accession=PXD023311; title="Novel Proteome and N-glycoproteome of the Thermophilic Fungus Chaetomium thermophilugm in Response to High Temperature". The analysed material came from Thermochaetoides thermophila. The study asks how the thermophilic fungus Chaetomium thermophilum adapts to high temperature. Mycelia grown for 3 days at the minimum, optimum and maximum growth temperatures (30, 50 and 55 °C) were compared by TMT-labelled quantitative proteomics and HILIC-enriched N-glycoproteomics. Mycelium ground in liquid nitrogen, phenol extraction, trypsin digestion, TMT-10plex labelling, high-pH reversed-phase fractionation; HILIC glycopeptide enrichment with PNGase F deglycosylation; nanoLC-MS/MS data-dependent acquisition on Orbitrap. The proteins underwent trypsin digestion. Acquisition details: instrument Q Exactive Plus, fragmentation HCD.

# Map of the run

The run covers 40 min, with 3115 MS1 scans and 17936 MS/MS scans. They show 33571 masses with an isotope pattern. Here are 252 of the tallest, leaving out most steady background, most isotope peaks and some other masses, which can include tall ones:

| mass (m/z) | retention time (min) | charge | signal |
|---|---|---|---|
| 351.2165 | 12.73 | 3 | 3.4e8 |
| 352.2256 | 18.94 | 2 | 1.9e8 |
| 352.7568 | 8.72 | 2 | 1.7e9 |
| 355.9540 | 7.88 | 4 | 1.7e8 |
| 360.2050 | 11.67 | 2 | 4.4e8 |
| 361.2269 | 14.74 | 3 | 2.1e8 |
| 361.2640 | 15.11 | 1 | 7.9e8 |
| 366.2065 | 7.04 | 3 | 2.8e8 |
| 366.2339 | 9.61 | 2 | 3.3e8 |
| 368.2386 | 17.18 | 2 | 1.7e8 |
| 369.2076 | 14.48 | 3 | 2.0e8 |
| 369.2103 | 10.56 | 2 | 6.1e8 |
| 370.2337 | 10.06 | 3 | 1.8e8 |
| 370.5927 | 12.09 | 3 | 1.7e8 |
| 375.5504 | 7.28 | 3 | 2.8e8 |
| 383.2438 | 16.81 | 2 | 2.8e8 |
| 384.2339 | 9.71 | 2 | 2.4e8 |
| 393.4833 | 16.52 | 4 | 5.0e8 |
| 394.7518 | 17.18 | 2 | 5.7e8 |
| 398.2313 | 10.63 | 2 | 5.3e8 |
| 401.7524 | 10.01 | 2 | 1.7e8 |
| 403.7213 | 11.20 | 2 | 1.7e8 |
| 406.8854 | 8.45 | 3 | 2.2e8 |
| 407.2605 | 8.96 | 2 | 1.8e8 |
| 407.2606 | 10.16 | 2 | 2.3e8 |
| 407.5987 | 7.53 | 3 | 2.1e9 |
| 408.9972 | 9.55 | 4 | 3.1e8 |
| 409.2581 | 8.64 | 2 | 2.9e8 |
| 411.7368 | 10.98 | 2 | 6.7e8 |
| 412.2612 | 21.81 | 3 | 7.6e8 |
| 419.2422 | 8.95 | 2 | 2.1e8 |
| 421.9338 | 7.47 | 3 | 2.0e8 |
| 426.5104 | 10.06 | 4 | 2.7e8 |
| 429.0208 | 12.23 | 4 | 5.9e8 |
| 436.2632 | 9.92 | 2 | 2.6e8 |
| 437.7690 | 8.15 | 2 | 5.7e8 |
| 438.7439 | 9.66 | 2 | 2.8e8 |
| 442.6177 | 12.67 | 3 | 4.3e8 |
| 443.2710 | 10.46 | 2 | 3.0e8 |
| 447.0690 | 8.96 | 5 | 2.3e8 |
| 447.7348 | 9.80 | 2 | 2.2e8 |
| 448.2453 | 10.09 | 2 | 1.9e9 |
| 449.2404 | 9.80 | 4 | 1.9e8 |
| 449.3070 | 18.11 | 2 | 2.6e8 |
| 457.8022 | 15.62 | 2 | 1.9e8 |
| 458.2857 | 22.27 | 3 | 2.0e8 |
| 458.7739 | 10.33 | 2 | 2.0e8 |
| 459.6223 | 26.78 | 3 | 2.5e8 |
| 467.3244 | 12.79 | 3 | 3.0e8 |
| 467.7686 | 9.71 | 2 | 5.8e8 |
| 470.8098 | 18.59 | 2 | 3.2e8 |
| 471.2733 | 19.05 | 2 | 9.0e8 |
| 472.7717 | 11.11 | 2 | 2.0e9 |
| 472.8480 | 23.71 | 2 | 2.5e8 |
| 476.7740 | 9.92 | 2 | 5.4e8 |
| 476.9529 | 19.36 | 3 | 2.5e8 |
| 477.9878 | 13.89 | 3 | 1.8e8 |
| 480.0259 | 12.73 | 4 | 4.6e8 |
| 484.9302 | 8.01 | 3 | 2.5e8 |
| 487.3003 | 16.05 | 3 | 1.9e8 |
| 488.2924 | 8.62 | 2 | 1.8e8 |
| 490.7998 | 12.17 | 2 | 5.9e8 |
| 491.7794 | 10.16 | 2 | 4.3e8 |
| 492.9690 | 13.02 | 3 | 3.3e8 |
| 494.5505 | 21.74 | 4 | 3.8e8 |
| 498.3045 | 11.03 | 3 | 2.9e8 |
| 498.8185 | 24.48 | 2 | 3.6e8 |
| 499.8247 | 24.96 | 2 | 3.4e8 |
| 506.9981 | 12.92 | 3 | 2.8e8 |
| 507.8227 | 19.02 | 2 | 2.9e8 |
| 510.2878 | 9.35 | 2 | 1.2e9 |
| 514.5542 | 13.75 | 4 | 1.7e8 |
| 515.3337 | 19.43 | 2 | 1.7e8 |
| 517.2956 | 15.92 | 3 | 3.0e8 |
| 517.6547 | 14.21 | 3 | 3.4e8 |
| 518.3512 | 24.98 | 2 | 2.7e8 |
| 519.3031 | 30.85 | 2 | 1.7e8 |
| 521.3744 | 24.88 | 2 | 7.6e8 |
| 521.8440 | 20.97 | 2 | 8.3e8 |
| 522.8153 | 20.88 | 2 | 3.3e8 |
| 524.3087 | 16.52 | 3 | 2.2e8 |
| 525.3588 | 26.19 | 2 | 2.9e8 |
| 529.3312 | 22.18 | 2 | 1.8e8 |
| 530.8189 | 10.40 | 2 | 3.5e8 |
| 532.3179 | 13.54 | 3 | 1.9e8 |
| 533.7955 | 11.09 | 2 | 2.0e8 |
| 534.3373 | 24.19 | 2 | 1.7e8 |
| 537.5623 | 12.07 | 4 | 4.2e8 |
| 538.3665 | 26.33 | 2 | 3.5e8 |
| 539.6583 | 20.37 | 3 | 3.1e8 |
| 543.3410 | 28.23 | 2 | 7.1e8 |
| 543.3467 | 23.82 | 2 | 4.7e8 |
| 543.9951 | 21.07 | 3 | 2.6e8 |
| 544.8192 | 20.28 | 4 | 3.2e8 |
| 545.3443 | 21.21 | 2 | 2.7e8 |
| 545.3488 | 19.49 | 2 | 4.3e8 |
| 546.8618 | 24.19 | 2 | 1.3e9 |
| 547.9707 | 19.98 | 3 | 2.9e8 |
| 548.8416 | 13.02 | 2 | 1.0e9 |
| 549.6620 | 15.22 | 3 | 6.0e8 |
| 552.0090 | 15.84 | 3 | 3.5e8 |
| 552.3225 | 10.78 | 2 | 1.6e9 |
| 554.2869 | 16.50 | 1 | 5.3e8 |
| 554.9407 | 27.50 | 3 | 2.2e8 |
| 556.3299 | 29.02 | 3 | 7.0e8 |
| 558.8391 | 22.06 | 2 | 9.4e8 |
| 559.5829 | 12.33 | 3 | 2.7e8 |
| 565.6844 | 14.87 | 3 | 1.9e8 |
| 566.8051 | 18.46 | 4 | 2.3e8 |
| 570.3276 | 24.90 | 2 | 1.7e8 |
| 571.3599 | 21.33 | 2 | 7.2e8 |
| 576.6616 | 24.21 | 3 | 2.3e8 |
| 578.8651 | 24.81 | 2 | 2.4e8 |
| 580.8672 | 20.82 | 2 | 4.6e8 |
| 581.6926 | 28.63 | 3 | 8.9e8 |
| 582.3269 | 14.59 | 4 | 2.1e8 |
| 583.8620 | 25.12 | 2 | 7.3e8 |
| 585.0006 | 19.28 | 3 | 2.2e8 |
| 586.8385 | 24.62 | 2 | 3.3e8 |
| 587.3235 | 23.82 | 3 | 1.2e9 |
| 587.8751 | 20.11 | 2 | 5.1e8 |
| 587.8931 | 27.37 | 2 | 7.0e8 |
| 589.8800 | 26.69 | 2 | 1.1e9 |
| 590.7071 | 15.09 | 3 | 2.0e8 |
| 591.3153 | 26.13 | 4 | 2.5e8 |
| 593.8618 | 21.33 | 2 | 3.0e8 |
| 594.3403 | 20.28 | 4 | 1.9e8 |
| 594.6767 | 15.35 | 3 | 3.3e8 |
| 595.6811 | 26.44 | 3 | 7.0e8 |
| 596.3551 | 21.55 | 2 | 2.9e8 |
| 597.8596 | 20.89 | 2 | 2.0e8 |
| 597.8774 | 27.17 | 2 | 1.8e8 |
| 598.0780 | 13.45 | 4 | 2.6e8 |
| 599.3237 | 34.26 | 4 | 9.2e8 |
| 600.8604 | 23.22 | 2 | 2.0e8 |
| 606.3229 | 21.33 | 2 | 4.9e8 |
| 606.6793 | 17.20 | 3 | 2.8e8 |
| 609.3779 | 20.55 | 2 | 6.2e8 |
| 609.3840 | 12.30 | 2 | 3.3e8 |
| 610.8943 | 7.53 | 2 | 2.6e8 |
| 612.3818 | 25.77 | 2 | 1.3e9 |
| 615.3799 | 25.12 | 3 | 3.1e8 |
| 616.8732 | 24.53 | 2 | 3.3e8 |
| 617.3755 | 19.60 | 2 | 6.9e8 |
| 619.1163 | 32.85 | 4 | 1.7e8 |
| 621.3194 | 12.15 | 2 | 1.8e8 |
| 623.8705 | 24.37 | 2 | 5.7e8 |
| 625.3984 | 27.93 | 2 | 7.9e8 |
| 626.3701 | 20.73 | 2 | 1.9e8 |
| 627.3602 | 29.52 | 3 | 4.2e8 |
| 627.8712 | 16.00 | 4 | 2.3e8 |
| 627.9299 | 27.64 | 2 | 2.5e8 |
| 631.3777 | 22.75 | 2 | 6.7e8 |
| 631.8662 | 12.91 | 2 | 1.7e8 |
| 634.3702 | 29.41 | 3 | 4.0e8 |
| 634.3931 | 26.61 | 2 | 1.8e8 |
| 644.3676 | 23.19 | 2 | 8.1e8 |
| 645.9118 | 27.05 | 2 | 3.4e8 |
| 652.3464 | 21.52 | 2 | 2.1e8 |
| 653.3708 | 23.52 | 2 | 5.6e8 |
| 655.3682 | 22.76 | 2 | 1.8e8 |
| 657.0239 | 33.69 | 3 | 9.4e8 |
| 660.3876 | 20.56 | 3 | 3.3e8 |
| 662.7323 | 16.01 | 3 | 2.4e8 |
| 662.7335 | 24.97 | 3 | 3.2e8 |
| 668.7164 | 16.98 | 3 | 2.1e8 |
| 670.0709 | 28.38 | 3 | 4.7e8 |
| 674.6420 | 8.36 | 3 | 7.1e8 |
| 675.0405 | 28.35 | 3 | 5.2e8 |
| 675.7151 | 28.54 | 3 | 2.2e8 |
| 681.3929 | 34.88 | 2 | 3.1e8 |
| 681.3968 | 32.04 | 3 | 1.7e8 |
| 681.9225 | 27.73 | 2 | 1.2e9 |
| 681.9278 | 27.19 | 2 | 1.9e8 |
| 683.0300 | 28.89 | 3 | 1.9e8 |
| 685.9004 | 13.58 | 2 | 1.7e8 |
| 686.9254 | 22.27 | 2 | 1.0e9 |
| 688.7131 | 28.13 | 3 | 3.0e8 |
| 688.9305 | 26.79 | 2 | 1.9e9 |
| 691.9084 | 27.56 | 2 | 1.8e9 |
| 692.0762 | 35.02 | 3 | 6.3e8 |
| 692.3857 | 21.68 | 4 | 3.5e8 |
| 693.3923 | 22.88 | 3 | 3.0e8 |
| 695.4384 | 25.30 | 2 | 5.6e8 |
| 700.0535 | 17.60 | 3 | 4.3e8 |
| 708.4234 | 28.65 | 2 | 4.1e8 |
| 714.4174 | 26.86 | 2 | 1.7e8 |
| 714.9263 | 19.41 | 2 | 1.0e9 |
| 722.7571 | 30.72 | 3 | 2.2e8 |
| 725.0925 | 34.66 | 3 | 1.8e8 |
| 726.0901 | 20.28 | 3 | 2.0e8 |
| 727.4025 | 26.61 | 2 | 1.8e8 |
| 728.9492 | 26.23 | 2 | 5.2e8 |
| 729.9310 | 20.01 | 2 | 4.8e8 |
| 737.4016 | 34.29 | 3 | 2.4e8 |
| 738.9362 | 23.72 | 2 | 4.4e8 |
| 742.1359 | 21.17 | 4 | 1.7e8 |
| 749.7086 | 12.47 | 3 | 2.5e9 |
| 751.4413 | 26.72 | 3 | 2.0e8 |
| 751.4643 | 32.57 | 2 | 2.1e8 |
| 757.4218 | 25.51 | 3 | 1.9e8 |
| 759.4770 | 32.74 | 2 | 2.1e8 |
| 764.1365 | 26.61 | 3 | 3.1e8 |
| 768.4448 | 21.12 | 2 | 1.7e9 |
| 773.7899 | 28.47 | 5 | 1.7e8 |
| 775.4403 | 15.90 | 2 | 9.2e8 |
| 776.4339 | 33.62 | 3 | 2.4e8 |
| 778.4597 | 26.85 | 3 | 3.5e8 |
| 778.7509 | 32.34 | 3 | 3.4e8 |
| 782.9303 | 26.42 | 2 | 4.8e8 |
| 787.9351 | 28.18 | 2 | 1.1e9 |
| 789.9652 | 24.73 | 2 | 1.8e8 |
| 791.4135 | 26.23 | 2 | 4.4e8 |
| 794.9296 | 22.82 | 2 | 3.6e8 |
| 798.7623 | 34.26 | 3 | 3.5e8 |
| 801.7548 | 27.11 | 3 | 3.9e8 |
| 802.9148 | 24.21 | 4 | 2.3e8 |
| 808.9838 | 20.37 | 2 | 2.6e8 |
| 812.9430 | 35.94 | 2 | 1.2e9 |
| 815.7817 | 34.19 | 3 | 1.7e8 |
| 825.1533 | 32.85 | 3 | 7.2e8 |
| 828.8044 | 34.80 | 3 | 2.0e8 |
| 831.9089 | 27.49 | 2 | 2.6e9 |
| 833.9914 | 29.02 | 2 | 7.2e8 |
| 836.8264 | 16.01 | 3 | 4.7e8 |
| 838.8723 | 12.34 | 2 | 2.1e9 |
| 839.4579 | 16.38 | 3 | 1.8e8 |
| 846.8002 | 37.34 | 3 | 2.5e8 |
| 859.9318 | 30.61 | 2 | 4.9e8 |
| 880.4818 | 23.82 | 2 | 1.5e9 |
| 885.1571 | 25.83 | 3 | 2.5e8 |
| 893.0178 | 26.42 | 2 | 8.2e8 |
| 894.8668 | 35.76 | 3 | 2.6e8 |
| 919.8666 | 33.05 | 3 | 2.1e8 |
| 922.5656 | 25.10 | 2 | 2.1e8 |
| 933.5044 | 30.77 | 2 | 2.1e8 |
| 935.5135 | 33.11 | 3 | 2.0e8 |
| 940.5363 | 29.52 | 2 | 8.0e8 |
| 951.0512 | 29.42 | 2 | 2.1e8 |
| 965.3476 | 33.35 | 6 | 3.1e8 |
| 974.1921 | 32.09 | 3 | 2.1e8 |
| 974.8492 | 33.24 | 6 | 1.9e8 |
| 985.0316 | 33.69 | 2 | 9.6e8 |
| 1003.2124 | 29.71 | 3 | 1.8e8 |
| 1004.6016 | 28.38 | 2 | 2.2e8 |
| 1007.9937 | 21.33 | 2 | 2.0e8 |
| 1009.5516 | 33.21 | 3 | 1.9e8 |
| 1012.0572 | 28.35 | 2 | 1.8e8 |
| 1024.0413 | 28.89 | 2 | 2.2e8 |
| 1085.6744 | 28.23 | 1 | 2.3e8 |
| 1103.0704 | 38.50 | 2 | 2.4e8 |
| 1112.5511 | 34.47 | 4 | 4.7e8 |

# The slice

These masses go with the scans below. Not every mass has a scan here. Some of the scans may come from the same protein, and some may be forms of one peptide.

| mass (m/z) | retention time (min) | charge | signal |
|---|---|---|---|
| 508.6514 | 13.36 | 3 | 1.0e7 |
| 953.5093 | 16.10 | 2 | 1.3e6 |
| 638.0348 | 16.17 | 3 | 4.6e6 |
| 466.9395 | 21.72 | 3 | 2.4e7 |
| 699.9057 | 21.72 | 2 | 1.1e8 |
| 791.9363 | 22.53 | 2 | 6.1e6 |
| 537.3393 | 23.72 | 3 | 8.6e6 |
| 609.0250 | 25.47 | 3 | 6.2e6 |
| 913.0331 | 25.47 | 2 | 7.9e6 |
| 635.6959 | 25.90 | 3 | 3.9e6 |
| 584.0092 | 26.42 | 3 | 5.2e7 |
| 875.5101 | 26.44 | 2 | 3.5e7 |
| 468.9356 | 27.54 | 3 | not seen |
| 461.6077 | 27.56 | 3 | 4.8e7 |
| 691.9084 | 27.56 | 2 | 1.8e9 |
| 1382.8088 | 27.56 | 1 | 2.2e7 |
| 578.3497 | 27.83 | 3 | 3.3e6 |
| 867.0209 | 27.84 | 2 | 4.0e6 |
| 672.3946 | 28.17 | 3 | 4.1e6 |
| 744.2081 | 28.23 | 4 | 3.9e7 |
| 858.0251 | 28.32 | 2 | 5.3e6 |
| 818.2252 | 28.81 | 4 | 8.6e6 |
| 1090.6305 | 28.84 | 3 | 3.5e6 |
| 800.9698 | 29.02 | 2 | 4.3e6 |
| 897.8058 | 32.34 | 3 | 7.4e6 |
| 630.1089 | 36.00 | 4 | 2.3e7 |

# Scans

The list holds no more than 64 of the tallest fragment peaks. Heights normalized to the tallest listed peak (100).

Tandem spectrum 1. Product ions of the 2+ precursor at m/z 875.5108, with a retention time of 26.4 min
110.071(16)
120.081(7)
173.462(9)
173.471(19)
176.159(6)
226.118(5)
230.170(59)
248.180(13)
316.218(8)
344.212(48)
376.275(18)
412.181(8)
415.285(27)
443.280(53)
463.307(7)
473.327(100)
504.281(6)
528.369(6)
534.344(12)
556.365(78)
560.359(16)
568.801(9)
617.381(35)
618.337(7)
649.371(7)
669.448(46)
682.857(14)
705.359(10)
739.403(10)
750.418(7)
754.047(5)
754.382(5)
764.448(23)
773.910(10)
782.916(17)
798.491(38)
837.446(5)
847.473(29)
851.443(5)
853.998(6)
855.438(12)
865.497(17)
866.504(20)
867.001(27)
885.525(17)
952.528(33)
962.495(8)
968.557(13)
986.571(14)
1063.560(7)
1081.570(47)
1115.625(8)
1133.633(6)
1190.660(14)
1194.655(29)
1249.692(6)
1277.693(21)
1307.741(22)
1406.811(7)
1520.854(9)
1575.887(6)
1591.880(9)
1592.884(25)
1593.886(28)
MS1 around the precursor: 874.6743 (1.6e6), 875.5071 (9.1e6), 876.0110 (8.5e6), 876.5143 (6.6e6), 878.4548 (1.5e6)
Ranking:
* [+229.1629]-NVLIESTFGSPK[+229.1629]	99%
Peak identities: 120.08 -> imm F; 230.17 -> cleaved tag; 316.22 -> a1; 344.21 -> b1; 376.28 -> y1; 415.29 -> a2; 443.28 -> b2; 473.33 -> y2; 528.37 -> a3; 556.37 -> b3; 560.36 -> y3; 617.38 -> y4; 669.45 -> b4; 764.45 -> y5; 798.49 -> b5; 865.50 -> y6; 866.50 -> p-H2O++; 867.00 -> p-NH3++; 885.53 -> b6; 952.53 -> y7; 968.56 -> b7-H2O; 986.57 -> b7; 1063.56 -> y8-H2O; 1081.57 -> y8; 1115.63 -> b8-H2O; 1133.63 -> b8; 1190.66 -> b9; 1194.66 -> y9; 1249.69 -> a10; 1277.69 -> b10; 1307.74 -> y10; 1406.81 -> y11

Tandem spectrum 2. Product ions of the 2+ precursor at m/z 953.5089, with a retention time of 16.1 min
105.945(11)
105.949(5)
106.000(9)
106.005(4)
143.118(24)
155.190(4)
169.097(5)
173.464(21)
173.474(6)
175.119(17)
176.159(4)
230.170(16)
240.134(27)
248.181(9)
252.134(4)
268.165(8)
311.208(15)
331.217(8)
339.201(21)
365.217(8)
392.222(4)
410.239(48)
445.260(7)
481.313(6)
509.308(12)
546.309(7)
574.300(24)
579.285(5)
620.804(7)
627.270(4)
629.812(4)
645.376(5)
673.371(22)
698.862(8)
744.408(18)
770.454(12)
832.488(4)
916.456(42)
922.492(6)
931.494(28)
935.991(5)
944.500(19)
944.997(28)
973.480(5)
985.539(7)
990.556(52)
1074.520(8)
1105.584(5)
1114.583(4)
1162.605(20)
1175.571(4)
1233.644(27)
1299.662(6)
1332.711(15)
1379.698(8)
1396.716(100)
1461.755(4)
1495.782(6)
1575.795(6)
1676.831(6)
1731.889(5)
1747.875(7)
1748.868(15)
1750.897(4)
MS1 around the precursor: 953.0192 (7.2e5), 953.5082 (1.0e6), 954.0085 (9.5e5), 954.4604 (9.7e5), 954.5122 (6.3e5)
Ranking:
* [+229.1629]-TNEVAGDGTTTATVLAR	99%
Peak identities: 175.12 -> y1; 230.17 -> cleaved tag; 331.22 -> b1; 445.26 -> b2; 546.31 -> a3; 574.30 -> b3; 645.38 -> a4; 673.37 -> b4; 744.41 -> b5; 832.49 -> y8; 916.46 -> b7; 944.50 -> p-H2O++; 945.00 -> p-NH3++; 973.48 -> b8; 990.56 -> y10; 1074.52 -> b9; 1105.58 -> y11; 1162.61 -> y12; 1175.57 -> b10; 1233.64 -> y13; 1332.71 -> y14; 1461.76 -> y15; 1575.80 -> y16; 1731.89 -> b16

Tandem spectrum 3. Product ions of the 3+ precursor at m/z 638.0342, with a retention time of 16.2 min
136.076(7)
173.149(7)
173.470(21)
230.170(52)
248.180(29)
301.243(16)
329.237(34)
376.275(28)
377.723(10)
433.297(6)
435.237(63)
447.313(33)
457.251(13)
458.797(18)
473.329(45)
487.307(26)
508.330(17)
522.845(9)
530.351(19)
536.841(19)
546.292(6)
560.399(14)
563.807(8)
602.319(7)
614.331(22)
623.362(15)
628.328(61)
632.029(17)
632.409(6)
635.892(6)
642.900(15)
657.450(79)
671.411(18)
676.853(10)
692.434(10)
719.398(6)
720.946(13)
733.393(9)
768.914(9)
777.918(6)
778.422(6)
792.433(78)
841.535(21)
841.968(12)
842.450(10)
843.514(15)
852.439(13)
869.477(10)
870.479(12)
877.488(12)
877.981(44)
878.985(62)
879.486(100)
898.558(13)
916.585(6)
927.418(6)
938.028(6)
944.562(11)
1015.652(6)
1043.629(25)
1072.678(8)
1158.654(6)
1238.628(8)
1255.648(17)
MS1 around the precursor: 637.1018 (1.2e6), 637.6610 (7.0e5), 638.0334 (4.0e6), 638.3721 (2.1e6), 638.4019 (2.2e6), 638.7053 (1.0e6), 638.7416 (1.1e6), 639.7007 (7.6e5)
Ranking:
* [+229.1629]-VPGRDDVTGEPLAK[+229.1629]	99%
Peak identities: 230.17 -> cleaved tag; 301.24 -> a1; 329.24 -> b1; 376.28 -> y1; 377.72 -> b5++; 435.24 -> b6++; 447.31 -> y2; 560.40 -> y3; 563.81 -> b9++; 628.33 -> b10++; 632.03 -> p-H2O+++; 657.45 -> y4; 676.85 -> b11++; 733.39 -> b12++; 768.91 -> b13++; 792.43 -> y13++; 843.51 -> y6; 852.44 -> b6-NH3; 944.56 -> y7; 1043.63 -> y8; 1158.65 -> y9; 1238.63 -> b10-NH3; 1255.65 -> b10

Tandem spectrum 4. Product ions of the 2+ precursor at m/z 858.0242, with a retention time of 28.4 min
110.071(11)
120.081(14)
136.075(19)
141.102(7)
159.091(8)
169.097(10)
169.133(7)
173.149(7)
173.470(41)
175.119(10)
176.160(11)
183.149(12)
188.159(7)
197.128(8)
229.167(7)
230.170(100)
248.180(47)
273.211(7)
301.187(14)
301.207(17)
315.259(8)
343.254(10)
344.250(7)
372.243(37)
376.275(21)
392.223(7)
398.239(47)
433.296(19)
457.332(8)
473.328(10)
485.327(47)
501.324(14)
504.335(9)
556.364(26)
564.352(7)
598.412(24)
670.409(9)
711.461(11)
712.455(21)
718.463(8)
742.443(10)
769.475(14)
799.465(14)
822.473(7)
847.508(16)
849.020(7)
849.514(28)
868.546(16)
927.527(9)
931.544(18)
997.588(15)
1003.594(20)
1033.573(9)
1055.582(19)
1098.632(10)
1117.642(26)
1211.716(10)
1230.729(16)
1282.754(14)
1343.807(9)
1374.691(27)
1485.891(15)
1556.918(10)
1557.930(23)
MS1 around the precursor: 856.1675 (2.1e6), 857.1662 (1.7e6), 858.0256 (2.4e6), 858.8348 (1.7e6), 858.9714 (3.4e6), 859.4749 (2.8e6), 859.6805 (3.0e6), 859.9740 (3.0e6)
Ranking: unknown

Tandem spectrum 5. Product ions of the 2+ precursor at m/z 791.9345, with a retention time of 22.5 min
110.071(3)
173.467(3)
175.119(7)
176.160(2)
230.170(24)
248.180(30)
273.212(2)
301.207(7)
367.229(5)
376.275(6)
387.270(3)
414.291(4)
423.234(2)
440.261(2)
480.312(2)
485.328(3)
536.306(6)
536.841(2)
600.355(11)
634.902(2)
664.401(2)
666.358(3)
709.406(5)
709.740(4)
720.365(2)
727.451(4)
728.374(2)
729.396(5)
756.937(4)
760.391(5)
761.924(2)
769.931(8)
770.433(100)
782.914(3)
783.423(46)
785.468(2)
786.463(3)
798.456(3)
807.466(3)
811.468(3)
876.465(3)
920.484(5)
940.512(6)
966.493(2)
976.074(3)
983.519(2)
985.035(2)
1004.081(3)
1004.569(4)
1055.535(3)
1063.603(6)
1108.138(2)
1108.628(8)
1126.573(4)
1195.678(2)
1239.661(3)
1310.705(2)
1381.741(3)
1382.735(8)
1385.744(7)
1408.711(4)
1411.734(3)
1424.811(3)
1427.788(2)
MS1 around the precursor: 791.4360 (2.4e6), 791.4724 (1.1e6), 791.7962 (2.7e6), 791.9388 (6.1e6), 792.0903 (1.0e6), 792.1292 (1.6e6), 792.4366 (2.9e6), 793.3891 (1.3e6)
Ranking:
* [+229.1629]-RVDEEYWK[+229.1629]	40%
* something unlisted	60%
Peak identities: 230.17 -> cleaved tag; 376.28 -> y1; 600.36 -> b3; 729.40 -> b4; 782.91 -> p-H2O++; 783.42 -> p-NH3++; 966.49 -> y5-NH3; 983.52 -> y5

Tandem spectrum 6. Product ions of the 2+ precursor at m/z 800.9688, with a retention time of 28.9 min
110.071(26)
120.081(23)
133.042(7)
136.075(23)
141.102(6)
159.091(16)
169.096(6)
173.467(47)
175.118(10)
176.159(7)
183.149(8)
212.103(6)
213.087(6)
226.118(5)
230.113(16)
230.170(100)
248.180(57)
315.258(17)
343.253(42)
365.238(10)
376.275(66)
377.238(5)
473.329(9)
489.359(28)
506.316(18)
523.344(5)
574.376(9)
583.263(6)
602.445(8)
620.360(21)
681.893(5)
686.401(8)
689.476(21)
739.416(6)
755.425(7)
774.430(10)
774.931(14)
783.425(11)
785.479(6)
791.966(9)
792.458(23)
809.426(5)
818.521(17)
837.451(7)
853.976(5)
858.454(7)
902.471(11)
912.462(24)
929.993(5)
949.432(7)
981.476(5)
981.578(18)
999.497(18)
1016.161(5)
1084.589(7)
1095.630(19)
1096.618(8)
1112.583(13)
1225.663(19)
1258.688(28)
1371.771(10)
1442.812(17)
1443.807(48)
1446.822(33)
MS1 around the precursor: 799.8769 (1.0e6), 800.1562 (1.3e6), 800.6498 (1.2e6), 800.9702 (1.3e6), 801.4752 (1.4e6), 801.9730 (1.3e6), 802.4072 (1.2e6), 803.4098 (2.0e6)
Ranking:
* [+229.1629]-LYNYESILK[+229.1629]	99%
Peak identities: 136.08 -> imm Y; 230.17 -> cleaved tag; 315.26 -> a1; 343.25 -> b1; 376.28 -> y1; 489.36 -> y2; 506.32 -> b2; 602.45 -> y3; 620.36 -> b3; 689.48 -> y4; 755.43 -> a4; 783.43 -> b4; 791.97 -> p-H2O++; 792.46 -> p-NH3++; 818.52 -> y5; 912.46 -> b5; 981.58 -> y6; 999.50 -> b6; 1084.59 -> a7; 1095.63 -> y7; 1112.58 -> b7; 1225.66 -> b8; 1258.69 -> y8

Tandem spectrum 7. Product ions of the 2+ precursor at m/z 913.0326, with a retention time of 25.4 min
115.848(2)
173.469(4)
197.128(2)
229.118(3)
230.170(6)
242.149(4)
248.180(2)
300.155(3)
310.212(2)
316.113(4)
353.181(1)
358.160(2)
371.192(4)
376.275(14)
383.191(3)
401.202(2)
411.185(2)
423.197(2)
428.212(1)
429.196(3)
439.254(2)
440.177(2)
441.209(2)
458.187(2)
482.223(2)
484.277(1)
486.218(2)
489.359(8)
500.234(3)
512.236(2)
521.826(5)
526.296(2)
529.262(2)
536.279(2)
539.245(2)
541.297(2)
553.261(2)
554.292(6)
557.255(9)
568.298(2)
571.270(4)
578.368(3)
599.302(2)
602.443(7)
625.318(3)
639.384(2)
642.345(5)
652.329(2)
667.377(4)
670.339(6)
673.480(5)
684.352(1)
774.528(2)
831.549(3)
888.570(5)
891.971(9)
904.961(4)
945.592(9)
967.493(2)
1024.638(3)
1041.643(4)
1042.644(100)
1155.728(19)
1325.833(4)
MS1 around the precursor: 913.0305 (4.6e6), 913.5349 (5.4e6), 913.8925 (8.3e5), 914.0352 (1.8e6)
Ranking:
* AAVEEGILPGGGTALIK[+229.1629]	99%
Peak identities: 229.12 -> int(VE); 230.17 -> cleaved tag; 242.15 -> b3; 300.16 -> int(AVE); 316.11 -> int(EEG); 353.18 -> b4-H2O; 358.16 -> int(VEE); 371.19 -> b4; 376.28 -> y1; 429.20 -> int(AVEE); 441.21 -> int(PGGGTA); 482.22 -> b5-H2O; 489.36 -> y2; 500.23 -> b5; 521.83 -> y9++; 529.26 -> a6; 539.25 -> b6-H2O; 557.26 -> b6; 578.37 -> y10++; 602.44 -> y3; 642.35 -> a7; 652.33 -> b7-H2O; 670.34 -> b7; 673.48 -> y4; 774.53 -> y5; 831.55 -> y6; 888.57 -> y7; 945.59 -> y8; 1024.64 -> y9-H2O; 1042.64 -> y9; 1155.73 -> y10; 1325.83 -> y12

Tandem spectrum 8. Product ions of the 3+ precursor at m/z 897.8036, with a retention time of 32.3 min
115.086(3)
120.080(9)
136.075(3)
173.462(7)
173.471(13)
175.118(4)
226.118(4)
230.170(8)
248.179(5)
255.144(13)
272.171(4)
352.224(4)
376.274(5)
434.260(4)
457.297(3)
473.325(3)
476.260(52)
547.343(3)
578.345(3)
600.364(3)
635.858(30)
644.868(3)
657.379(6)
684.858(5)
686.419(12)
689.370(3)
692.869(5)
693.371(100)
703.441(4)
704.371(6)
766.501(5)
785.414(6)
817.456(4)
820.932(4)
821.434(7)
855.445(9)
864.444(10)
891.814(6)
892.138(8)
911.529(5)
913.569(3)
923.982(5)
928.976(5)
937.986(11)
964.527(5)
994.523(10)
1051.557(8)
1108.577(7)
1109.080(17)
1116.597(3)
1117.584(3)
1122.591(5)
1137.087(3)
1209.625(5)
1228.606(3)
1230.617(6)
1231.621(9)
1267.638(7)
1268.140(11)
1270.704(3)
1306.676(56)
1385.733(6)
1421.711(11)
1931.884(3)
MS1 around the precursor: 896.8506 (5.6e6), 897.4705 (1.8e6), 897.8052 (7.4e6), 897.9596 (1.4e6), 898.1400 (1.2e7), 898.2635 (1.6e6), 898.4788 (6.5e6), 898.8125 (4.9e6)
Ranking:
* [+229.1629]-GFLRPQINDDPSASFLLDGFPR	99%
Peak identities: 120.08 -> imm F; 175.12 -> y1; 226.12 -> int(PQ); 230.17 -> cleaved tag; 255.14 -> y2-NH3; 272.17 -> y2; 352.22 -> b4++; 434.26 -> b2; 476.26 -> y4; 547.34 -> b3; 578.35 -> b8++; 635.86 -> b9++; 684.86 -> b10-NH3++; 686.42 -> b4-NH3; 693.37 -> b10++; 703.44 -> b4; 704.37 -> y6; 785.41 -> b12++; 817.46 -> y7; 820.93 -> b13++; 855.45 -> b14-H2O++; 864.44 -> b14++; 892.14 -> p-NH3+++; 911.53 -> b6-NH3; 928.98 -> b15-H2O++; 937.99 -> b15++; 964.53 -> y8; 994.52 -> b16++; 1051.56 -> y9; 1108.58 -> b18++; 1109.08 -> b18++ 13C; 1122.59 -> y10; 1137.09 -> b19++; 1209.63 -> y11; 1270.70 -> b9; 1306.68 -> y12; 1385.73 -> b10; 1421.71 -> y13

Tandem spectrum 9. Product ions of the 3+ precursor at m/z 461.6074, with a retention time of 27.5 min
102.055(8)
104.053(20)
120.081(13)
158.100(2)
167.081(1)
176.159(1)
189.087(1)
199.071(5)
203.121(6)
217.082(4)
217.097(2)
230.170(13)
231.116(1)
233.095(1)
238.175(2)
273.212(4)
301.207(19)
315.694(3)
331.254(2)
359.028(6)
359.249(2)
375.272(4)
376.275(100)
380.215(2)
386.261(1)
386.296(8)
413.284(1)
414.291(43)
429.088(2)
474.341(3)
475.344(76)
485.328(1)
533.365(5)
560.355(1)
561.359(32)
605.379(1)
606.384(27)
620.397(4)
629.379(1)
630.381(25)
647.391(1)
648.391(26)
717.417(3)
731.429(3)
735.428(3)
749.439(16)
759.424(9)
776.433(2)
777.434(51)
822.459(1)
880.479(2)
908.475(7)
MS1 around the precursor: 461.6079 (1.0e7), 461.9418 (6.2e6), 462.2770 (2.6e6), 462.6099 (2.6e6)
Ranking:
* [+229.1629]-AIFSEMVK[+229.1629]	99%
Peak identities: 102.06 -> imm E; 104.05 -> imm M; 120.08 -> imm F; 189.09 -> int(SE-CO); 199.07 -> int(SE-H2O); 203.12 -> int(MV-CO); 217.08 -> int(SE); 230.17 -> cleaved tag; 231.12 -> int(MV); 238.18 -> y2++; 273.21 -> a1; 301.21 -> b1; 359.25 -> y1-NH3; 376.28 -> y1; 386.30 -> a2; 414.29 -> b2; 475.34 -> y2; 533.37 -> a3; 561.36 -> b3; 606.38 -> y3; 620.40 -> a4; 630.38 -> b4-H2O; 648.39 -> b4; 717.42 -> y4-H2O; 735.43 -> y4; 749.44 -> a5; 759.42 -> b5-H2O; 777.43 -> b5; 822.46 -> y5; 880.48 -> a6; 908.48 -> b6

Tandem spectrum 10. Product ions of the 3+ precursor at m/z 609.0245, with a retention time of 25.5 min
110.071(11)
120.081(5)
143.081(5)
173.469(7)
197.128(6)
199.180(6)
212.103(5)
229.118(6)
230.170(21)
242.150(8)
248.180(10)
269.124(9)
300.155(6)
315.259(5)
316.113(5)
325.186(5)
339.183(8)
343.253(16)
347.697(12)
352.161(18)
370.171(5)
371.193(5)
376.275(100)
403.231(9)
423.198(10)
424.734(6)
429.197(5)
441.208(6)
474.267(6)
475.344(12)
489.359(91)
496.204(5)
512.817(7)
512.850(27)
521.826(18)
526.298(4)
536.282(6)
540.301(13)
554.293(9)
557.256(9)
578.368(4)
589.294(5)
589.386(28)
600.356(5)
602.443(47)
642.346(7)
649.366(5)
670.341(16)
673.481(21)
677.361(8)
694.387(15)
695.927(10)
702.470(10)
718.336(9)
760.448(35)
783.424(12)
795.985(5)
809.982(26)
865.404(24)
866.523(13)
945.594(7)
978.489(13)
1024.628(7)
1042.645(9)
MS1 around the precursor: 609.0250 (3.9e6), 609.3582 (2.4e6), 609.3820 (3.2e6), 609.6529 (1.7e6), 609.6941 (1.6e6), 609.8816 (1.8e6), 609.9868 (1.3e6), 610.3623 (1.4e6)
The same neutral mass as scan 7, in a different charge state and at about the same time. The peaks in common include that scan's y1, y2, y3, y4, y8, y9, y9++ and y10++.
Ranking:
* AAVEEGILPGGGTALIK[+229.1629]	99%
Peak identities: 143.08 -> b2; 212.10 -> int(PGG); 229.12 -> int(VE); 230.17 -> cleaved tag; 242.15 -> b3; 269.12 -> int(PGGG); 300.16 -> int(AVE); 316.11 -> int(EEG); 325.19 -> int(LPGG); 370.17 -> int(PGGGT); 371.19 -> b4; 376.28 -> y1; 429.20 -> int(AVEE); 441.21 -> int(PGGGTA); 489.36 -> y2; 512.82 -> y9-H2O++; 521.83 -> y9++; 557.26 -> b6; 578.37 -> y10++; 602.44 -> y3; 642.35 -> a7; 670.34 -> b7; 673.48 -> y4; 783.42 -> b8; 945.59 -> y8; 1024.63 -> y9-H2O; 1042.65 -> y9

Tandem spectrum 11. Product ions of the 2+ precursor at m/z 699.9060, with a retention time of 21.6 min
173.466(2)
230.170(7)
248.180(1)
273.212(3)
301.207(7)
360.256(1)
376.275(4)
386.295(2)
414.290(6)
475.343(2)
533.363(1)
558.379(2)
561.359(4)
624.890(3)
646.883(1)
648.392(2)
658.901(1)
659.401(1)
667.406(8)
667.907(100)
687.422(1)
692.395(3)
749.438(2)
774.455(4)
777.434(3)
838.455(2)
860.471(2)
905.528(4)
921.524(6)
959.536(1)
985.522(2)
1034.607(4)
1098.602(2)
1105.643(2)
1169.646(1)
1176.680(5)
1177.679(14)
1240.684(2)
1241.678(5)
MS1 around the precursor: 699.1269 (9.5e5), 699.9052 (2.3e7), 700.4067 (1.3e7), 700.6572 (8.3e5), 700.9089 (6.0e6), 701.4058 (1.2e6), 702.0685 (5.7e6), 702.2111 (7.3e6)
Relative to scan 9, this peptide measures about 16.00 Da heavier. Shared peaks include that scan's b1, b2, b3, b4, b5, y1 and y2. Shifted by that mass: scan 9's y5 to 838.46.
Ranking:
* [+229.1629]-AIFSEM[+15.9949]VK[+229.1629]	99%
Peak identities: 230.17 -> cleaved tag; 273.21 -> a1; 301.21 -> b1; 376.28 -> y1; 386.30 -> a2; 414.29 -> b2; 475.34 -> y2; 533.36 -> a3; 558.38 -> y3-CH4SO; 561.36 -> b3; 648.39 -> b4; 667.91 -> p-CH4SO++; 687.42 -> y4-CH4SO; 749.44 -> a5; 774.46 -> y5-CH4SO; 777.43 -> b5; 838.46 -> y5; 860.47 -> b6-CH4SO; 921.52 -> y6-CH4SO; 959.54 -> b7-CH4SO; 985.52 -> y6; 1034.61 -> y7-CH4SO; 1098.60 -> y7

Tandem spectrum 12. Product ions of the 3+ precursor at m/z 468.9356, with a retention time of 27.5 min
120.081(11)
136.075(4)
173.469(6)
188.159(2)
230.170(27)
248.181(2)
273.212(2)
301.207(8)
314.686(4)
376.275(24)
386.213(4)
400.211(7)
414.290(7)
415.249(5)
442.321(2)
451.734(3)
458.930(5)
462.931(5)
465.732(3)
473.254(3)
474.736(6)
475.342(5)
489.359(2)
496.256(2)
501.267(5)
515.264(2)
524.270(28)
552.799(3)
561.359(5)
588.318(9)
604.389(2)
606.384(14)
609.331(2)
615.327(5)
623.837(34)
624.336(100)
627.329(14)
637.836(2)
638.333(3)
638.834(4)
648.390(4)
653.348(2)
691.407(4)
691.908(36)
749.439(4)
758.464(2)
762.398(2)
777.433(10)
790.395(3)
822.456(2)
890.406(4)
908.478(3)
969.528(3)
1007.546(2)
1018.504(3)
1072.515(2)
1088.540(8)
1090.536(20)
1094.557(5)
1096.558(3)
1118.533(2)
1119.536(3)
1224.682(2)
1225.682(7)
Against scan 9, the neutral mass is about 21.98 Da heavier. Shared peaks include scan 9's b1, b2, b3, b4, y1, y2 and y3.
Ranking:
* [+229.1629]-AIFSEMVK[+229.1629], carrying a sodium ion in place of a proton (+21.982 Da) at an undetermined site	90%
Peak identities: 120.08 -> imm F; 230.17 -> cleaved tag; 273.21 -> a1; 301.21 -> b1; 376.28 -> y1; 414.29 -> b2; 462.93 -> p-H2O+++; 475.34 -> y2; 496.26 -> y6++; 552.80 -> y7++; 561.36 -> b3; 606.38 -> y3; 648.39 -> b4

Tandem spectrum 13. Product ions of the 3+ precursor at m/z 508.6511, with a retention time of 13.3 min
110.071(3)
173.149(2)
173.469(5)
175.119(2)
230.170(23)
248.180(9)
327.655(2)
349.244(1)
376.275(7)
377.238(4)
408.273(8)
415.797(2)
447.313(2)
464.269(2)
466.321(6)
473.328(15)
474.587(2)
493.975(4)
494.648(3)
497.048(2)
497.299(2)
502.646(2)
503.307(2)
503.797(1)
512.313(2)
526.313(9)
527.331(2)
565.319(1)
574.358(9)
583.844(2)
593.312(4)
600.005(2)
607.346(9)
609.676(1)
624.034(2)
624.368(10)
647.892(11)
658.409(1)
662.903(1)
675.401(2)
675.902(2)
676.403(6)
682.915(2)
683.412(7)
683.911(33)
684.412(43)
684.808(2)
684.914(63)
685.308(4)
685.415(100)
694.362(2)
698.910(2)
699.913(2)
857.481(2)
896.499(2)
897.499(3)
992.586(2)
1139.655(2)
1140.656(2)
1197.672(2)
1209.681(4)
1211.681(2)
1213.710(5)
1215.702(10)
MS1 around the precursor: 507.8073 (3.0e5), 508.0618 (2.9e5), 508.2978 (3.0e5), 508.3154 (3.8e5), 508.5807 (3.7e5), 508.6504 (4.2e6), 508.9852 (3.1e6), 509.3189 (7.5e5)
Ranking:
* [+229.1629]-FSETK[+229.1629]PK[+229.1629]	90%
Peak identities: 230.17 -> cleaved tag; 349.24 -> a1; 376.28 -> y1; 377.24 -> b1; 415.80 -> y3++; 464.27 -> b2; 466.32 -> y4++; 473.33 -> y2; 502.65 -> p-H2O+++; 526.31 -> b5++; 565.32 -> a3; 574.36 -> y6++; 593.31 -> b3; 694.36 -> b4

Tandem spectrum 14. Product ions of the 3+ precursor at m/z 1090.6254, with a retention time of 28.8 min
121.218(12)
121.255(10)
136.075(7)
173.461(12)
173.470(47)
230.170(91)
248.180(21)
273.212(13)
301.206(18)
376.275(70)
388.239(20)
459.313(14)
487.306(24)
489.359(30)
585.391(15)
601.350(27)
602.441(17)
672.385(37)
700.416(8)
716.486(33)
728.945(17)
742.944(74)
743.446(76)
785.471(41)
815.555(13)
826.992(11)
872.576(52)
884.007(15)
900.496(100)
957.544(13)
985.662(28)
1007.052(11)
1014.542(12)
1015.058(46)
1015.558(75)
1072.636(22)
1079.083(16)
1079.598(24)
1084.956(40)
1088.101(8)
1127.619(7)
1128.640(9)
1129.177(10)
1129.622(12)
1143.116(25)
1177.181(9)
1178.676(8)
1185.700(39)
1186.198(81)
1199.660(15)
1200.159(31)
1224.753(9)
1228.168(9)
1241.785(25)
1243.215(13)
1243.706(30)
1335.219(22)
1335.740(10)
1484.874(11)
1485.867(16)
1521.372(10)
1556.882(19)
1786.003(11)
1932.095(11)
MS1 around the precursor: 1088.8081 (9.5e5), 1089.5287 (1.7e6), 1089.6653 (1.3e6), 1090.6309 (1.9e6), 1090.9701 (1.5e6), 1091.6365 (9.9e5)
Ranking:
* [+229.1629]-ASVNALN[+0.9840]NLK[+229.1629]PANFDQQLGVNIIK[+229.1629]	99%
Peak identities: 230.17 -> cleaved tag; 273.21 -> a1; 301.21 -> b1; 376.28 -> y1; 388.24 -> b2; 459.31 -> a3; 487.31 -> b3; 489.36 -> y2; 585.39 -> int(NLK[+229.1629]); 601.35 -> b4; 602.44 -> y3; 672.39 -> b5; 700.42 -> int(N[+0.9840]NLK[+229.1629]); 716.49 -> y4; 742.94 -> b10++; 743.45 -> b10++ 13C; 785.47 -> b6; 815.56 -> y5; 826.99 -> b12++; 872.58 -> y6; 884.01 -> b13++; 900.50 -> b7; 957.54 -> b14++; 985.66 -> y7; 1014.54 -> b8; 1015.06 -> b15++; 1015.56 -> b15++ 13C; 1079.08 -> b16++; 1084.96 -> p-NH3+++; 1127.62 -> b9; 1143.12 -> b17++; 1177.18 -> y17-NH3++; 1185.70 -> y17++; 1186.20 -> y17++ 13C; 1199.66 -> b18++; 1200.16 -> b18++ 13C; 1224.75 -> y9-NH3; 1228.17 -> b19++; 1241.79 -> y9; 1243.22 -> y18++; 1243.71 -> y18++ 13C; 1484.87 -> b10; 1485.87 -> y11-H2O; 1786.00 -> y14

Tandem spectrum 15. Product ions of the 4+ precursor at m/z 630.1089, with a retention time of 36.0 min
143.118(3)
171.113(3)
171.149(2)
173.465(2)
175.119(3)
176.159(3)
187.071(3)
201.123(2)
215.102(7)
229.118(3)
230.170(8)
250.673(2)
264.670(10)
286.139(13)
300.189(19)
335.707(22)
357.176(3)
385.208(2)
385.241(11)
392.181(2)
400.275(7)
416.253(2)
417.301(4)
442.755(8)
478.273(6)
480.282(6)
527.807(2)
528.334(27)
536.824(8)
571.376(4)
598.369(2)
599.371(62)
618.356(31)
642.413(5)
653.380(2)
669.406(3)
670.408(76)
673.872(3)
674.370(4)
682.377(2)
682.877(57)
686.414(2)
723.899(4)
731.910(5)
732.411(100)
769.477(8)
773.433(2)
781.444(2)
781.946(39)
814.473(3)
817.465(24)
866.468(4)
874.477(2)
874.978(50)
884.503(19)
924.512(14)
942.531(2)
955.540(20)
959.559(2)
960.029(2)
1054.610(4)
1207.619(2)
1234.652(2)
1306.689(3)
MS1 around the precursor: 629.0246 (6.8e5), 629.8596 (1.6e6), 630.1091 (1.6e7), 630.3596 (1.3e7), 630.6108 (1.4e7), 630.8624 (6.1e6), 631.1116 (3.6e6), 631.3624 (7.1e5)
Ranking: unassigned

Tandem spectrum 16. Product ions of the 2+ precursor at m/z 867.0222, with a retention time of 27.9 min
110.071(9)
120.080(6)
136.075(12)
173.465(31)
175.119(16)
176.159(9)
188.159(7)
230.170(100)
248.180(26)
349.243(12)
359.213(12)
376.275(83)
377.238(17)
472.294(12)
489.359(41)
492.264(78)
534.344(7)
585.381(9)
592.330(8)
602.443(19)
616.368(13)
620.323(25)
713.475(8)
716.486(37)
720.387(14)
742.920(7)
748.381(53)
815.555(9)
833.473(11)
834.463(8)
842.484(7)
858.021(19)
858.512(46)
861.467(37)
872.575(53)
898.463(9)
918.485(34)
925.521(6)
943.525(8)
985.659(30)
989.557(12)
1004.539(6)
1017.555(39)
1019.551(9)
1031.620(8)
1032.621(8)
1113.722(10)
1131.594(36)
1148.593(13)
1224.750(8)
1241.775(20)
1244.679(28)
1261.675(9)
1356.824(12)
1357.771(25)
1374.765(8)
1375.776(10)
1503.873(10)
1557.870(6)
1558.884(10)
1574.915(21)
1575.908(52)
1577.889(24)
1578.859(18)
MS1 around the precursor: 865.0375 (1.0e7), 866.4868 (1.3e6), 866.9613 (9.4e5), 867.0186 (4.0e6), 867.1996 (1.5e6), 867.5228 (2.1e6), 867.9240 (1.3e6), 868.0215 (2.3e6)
Against scan 14, the neutral mass is about 1536.82 Da lighter. Recurring here: that scan's y1, y2, y3, y4, y5, y6, y7 and y9.
Ranking:
* [+229.1629]-FDQQLGVNIIK[+229.1629]	99%
Peak identities: 120.08 -> imm F; 230.17 -> cleaved tag; 349.24 -> a1; 376.28 -> y1; 377.24 -> b1; 489.36 -> y2; 492.26 -> b2; 592.33 -> a3; 602.44 -> y3; 620.32 -> b3; 716.49 -> y4; 720.39 -> a4; 748.38 -> b4; 815.56 -> y5; 833.47 -> a5; 858.02 -> p-H2O++; 858.51 -> p-NH3++; 861.47 -> b5; 872.58 -> y6; 918.49 -> b6; 985.66 -> y7; 989.56 -> a7; 1017.56 -> b7; 1113.72 -> y8; 1131.59 -> b8; 1224.75 -> y9-NH3; 1241.78 -> y9; 1244.68 -> b9; 1357.77 -> b10

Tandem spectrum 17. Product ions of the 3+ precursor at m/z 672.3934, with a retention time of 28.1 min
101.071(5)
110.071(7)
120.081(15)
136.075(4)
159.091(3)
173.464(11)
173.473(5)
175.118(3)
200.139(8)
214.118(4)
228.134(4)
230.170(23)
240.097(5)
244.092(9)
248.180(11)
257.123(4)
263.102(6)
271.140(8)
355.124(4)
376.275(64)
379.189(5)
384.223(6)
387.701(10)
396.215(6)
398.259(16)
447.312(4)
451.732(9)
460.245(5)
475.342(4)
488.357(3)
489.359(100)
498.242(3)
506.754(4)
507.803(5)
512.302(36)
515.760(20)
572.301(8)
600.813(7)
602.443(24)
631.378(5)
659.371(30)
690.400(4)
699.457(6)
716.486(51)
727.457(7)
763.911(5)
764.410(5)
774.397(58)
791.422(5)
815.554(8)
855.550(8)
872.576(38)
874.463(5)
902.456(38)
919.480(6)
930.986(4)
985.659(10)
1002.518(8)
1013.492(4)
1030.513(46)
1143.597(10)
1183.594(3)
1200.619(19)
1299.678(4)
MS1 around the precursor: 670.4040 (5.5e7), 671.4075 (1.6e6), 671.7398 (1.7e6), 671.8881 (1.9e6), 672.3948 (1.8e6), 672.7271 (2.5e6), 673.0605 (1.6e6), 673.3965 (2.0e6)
Compared with scan 16, this peptide measures about 282.13 Da heavier. Shared peaks include that scan's y1, y2, y3, y4, y5, y6 and y7. Moved by the same mass: that scan's b1 to 659.37 (b4 here), b2 to 774.40 (b5 here), b3 to 902.46 (b6 here), b4 to 1030.51 (b7 here), b5 to 1143.60 (b8 here).
Ranking:
* [+229.1629]-PANFDQQLGVNIIK[+229.1629]	99%
Peak identities: 101.07 -> imm Q; 120.08 -> imm F; 200.14 -> int(NI-CO); 214.12 -> int(VN); 228.13 -> int(NI); 230.17 -> cleaved tag; 244.09 -> int(DQ); 257.12 -> int(QQ); 263.10 -> int(FD); 271.14 -> int(GVN); 376.28 -> y1; 384.22 -> int(LGVN); 398.26 -> b2; 489.36 -> y2; 512.30 -> b3; 602.44 -> y3; 631.38 -> a4; 659.37 -> b4; 699.46 -> y4-NH3; 716.49 -> y4; 774.40 -> b5; 815.55 -> y5; 855.55 -> y6-NH3; 872.58 -> y6; 874.46 -> a6; 902.46 -> b6; 985.66 -> y7; 1002.52 -> a7; 1013.49 -> b7-NH3; 1030.51 -> b7; 1143.60 -> b8; 1183.59 -> b9-NH3; 1200.62 -> b9; 1299.68 -> b10

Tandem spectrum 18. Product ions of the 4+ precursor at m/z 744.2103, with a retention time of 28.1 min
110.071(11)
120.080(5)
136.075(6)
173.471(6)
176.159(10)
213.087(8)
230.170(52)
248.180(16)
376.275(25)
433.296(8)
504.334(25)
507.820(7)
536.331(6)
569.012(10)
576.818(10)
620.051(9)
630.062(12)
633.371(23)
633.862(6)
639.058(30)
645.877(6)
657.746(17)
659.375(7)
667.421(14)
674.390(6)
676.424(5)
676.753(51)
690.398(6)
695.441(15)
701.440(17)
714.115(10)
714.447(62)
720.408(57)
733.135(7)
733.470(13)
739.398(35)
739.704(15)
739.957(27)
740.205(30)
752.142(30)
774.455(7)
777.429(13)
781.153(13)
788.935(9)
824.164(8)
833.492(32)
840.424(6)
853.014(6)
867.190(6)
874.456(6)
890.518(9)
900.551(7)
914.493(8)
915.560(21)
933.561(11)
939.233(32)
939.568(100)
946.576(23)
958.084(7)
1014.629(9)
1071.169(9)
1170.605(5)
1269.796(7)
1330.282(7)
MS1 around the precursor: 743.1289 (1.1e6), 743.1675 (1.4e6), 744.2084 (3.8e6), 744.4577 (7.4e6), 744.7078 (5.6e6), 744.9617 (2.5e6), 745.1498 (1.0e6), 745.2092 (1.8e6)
Ranking:
* [+229.1629]-AQK[+229.1629]VEFE[+57.0215]K[+229.1629]PLILLSEQK[+229.1629]	45%
* [+229.1629]-AQK[+229.1629]VE[+57.0215]FEK[+229.1629]PLILLSEQK[+229.1629]	25%
* something unlisted	30%
Peak identities for the leading candidate: 120.08 -> imm F; 230.17 -> cleaved tag; 376.28 -> y1; 504.33 -> y2; 507.82 -> b5++; 569.01 -> b8+++; 633.37 -> y3; 639.06 -> b10+++; 674.39 -> b7++; 676.75 -> b11+++; 714.45 -> b12+++; 720.41 -> y4; 739.70 -> p-H2O++++; 739.96 -> p-NH3++++; 740.21 -> p-NH3++++ 13C; 752.14 -> b13+++; 781.15 -> b14+++; 824.16 -> b15+++; 833.49 -> y5; 853.01 -> b8++; 946.58 -> y6; 958.08 -> b10++; 1014.63 -> b5; 1071.17 -> b12++; 1269.80 -> y9

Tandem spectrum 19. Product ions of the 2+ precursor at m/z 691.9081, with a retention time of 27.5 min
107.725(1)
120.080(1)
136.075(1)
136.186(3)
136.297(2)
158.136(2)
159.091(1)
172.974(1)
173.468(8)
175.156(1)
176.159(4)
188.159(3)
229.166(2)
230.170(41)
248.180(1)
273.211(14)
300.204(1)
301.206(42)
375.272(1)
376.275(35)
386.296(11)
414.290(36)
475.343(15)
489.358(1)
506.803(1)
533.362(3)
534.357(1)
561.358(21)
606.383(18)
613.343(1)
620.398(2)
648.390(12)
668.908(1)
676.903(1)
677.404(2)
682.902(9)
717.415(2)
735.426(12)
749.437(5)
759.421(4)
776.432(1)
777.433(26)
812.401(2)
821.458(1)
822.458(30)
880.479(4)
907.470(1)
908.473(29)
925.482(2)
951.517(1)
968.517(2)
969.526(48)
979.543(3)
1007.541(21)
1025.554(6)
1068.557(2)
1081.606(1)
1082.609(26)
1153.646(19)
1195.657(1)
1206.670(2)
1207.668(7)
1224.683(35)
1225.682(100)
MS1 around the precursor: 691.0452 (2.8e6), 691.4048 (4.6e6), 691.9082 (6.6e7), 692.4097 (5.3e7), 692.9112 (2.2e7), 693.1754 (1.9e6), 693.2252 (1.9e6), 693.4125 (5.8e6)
The same neutral mass as scan 9, at another charge and at about the same time. Shared peaks include scan 9's b4, b5, b6, y1, y2, y3, y4 and y5.
Ranking:
* [+229.1629]-AIFSEMVK[+229.1629]	99%
Peak identities: 120.08 -> imm F; 230.17 -> cleaved tag; 273.21 -> a1; 301.21 -> b1; 376.28 -> y1; 386.30 -> a2; 414.29 -> b2; 475.34 -> y2; 533.36 -> a3; 561.36 -> b3; 606.38 -> y3; 620.40 -> a4; 648.39 -> b4; 682.90 -> p-H2O++; 717.42 -> y4-H2O; 735.43 -> y4; 749.44 -> a5; 759.42 -> b5-H2O; 777.43 -> b5; 822.46 -> y5; 880.48 -> a6; 908.47 -> b6; 951.52 -> y6-H2O; 969.53 -> y6; 979.54 -> a7; 1007.54 -> b7; 1082.61 -> y7

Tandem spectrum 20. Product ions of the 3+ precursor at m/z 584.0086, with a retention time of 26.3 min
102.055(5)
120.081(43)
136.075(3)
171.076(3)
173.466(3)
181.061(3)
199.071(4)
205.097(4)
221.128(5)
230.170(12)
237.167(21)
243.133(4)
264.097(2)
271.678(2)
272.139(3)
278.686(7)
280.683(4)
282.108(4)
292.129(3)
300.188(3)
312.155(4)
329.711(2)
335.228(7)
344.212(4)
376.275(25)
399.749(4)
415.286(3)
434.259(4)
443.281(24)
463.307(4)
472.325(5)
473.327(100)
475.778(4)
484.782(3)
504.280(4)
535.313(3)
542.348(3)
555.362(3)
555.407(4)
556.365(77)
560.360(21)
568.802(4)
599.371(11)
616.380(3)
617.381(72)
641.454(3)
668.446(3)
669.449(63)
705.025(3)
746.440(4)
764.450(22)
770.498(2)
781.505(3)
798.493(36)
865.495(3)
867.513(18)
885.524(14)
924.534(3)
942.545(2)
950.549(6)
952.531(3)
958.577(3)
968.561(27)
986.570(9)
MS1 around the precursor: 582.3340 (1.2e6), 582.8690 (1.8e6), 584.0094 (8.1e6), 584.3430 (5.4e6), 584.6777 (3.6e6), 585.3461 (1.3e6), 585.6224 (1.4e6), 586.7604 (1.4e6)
The same neutral mass as scan 1, in a different charge state and at about the same time. Recurring here: that scan's b7, y1, y2, y3, y4, y5, y6 and y7.
Ranking:
* [+229.1629]-NVLIESTFGSPK[+229.1629]	99%
Peak identities: 102.06 -> imm E; 120.08 -> imm F; 205.10 -> int(FG); 230.17 -> cleaved tag; 237.17 -> y2++; 243.13 -> int(IE); 271.68 -> y3-H2O++; 280.68 -> y3++; 292.13 -> int(FGS); 300.19 -> y4-H2O++; 344.21 -> b1; 376.28 -> y1; 415.29 -> a2; 443.28 -> b2; 473.33 -> y2; 542.35 -> y3-H2O; 556.37 -> b3; 560.36 -> y3; 599.37 -> y4-H2O; 617.38 -> y4; 641.45 -> a4; 669.45 -> b4; 746.44 -> y5-H2O; 764.45 -> y5; 770.50 -> a5; 798.49 -> b5; 865.50 -> y6; 867.51 -> b6-H2O; 885.52 -> b6; 952.53 -> y7; 958.58 -> a7; 968.56 -> b7-H2O; 986.57 -> b7

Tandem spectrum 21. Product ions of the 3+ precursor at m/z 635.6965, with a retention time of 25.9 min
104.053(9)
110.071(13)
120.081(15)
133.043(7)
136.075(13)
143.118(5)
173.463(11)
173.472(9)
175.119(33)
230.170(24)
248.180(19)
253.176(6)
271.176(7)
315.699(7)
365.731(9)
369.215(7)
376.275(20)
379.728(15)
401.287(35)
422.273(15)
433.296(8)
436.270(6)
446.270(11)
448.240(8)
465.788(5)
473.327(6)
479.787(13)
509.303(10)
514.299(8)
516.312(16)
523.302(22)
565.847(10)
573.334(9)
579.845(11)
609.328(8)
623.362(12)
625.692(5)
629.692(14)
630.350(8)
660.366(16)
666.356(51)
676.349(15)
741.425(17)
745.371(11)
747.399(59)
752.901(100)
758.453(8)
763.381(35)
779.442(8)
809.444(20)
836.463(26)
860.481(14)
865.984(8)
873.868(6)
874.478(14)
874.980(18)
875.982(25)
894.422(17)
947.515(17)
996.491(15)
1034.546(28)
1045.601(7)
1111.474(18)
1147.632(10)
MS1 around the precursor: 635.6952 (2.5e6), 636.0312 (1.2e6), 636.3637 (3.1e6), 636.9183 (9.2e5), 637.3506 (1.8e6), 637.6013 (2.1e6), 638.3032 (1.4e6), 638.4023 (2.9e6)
Ranking:
* [+229.1629]-RFPQLSSISSGDLLR	99%
Peak identities: 120.08 -> imm F; 175.12 -> y1; 230.17 -> cleaved tag; 271.18 -> y2-NH3; 315.70 -> b3++; 379.73 -> b4++; 401.29 -> y3; 436.27 -> b5++; 479.79 -> b6++; 514.30 -> b7-H2O++; 516.31 -> y4; 523.30 -> b7++; 573.33 -> y5; 579.85 -> b8++; 623.36 -> b9++; 629.69 -> p-H2O+++; 660.37 -> y6; 741.43 -> b4-NH3; 747.40 -> y7; 752.90 -> b12++; 758.45 -> b4; 809.44 -> b13++; 860.48 -> y8; 865.98 -> b14++; 947.52 -> y9; 1034.55 -> y10; 1045.60 -> b7; 1147.63 -> y11

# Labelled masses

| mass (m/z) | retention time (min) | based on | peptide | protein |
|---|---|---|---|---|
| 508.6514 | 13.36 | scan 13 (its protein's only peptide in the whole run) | [+229.1629]-FSETK[+229.1629]PK[+229.1629] | PHD-type domain-containing protein (G0S6H6) (rests on one peptide) |
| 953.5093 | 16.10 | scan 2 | [+229.1629]-TNEVAGDGTTTATVLAR | Mitochondrial heat shock protein 60-like protein (G0RYB3) |
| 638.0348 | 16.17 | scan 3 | [+229.1629]-VPGRDDVTGEPLAK[+229.1629] | ADK2 |
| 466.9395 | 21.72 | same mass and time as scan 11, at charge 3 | [+229.1629]-AIFSEM[+15.9949]VK[+229.1629] | Mitochondrial heat shock protein 60-like protein (G0RYB3) |
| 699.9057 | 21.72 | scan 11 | [+229.1629]-AIFSEM[+15.9949]VK[+229.1629] | Mitochondrial heat shock protein 60-like protein (G0RYB3) |
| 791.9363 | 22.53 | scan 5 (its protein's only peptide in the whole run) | [+229.1629]-RVDEEYWK[+229.1629] (only a guess) | F-box domain-containing protein (G0S361), if the peptide is right (rests on one peptide) |
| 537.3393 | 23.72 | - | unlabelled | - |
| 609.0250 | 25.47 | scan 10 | AAVEEGILPGGGTALIK[+229.1629] | Mitochondrial heat shock protein 60-like protein (G0RYB3) |
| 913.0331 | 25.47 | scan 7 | AAVEEGILPGGGTALIK[+229.1629] | Mitochondrial heat shock protein 60-like protein (G0RYB3) |
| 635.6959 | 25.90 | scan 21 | [+229.1629]-RFPQLSSISSGDLLR | ADK2 |
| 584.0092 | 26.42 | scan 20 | [+229.1629]-NVLIESTFGSPK[+229.1629] | Mitochondrial heat shock protein 60-like protein (G0RYB3) |
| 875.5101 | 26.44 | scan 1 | [+229.1629]-NVLIESTFGSPK[+229.1629] | Mitochondrial heat shock protein 60-like protein (G0RYB3) |
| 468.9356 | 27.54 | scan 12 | [+229.1629]-AIFSEMVK[+229.1629] + a sodium ion in place of a proton (+21.982 Da) (site open) | Mitochondrial heat shock protein 60-like protein (G0RYB3) |
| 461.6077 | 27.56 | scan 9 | [+229.1629]-AIFSEMVK[+229.1629] | Mitochondrial heat shock protein 60-like protein (G0RYB3) |
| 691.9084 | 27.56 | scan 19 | [+229.1629]-AIFSEMVK[+229.1629] | Mitochondrial heat shock protein 60-like protein (G0RYB3) |
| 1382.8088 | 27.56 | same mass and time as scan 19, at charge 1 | [+229.1629]-AIFSEMVK[+229.1629] | Mitochondrial heat shock protein 60-like protein (G0RYB3) |
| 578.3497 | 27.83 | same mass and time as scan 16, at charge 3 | [+229.1629]-FDQQLGVNIIK[+229.1629] | Mitochondrial heat shock protein 60-like protein (G0RYB3) |
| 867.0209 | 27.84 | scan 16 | [+229.1629]-FDQQLGVNIIK[+229.1629] | Mitochondrial heat shock protein 60-like protein (G0RYB3) |
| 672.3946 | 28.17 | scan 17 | [+229.1629]-PANFDQQLGVNIIK[+229.1629] | Mitochondrial heat shock protein 60-like protein (G0RYB3) |
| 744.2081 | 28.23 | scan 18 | [+229.1629]-AQK[+229.1629]VEFE[+57.0215]K[+229.1629]PLILLSEQK[+229.1629] (only a guess) | Mitochondrial heat shock protein 60-like protein (G0RYB3), if the peptide is right |
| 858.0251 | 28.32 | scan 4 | unlabelled | - |
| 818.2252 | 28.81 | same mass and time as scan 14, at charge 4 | [+229.1629]-ASVNALN[+0.9840]NLK[+229.1629]PANFDQQLGVNIIK[+229.1629] | Mitochondrial heat shock protein 60-like protein (G0RYB3) |
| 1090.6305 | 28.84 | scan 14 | [+229.1629]-ASVNALN[+0.9840]NLK[+229.1629]PANFDQQLGVNIIK[+229.1629] | Mitochondrial heat shock protein 60-like protein (G0RYB3) |
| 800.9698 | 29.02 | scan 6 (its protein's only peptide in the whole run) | [+229.1629]-LYNYESILK[+229.1629] | Uncharacterized protein (G0S9M1) (rests on one peptide) |
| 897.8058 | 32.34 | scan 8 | [+229.1629]-GFLRPQINDDPSASFLLDGFPR | ADK2 |
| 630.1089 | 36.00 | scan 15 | unlabelled | - |

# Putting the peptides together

- Scans 1, 2, 7, 9, 10, 11, 12, 14, 16, 17, 19 and 20: 7 peptides of Mitochondrial heat shock protein 60-like protein (CTHT_0006080, G0RYB3, Chaetomium thermophilum). These scans cover residues 63-74, 107-131 and 432-472 of its 575 residues. Scan 18 may belong here too.
- Scans 3, 8 and 21: 3 peptides of GTP:AMP phosphotransferase, mitochondrial (ADK2, G0SHV0, Chaetomium thermophilum). These scans cover residues 29-43, 131-152 and 205-218 of its 276 residues.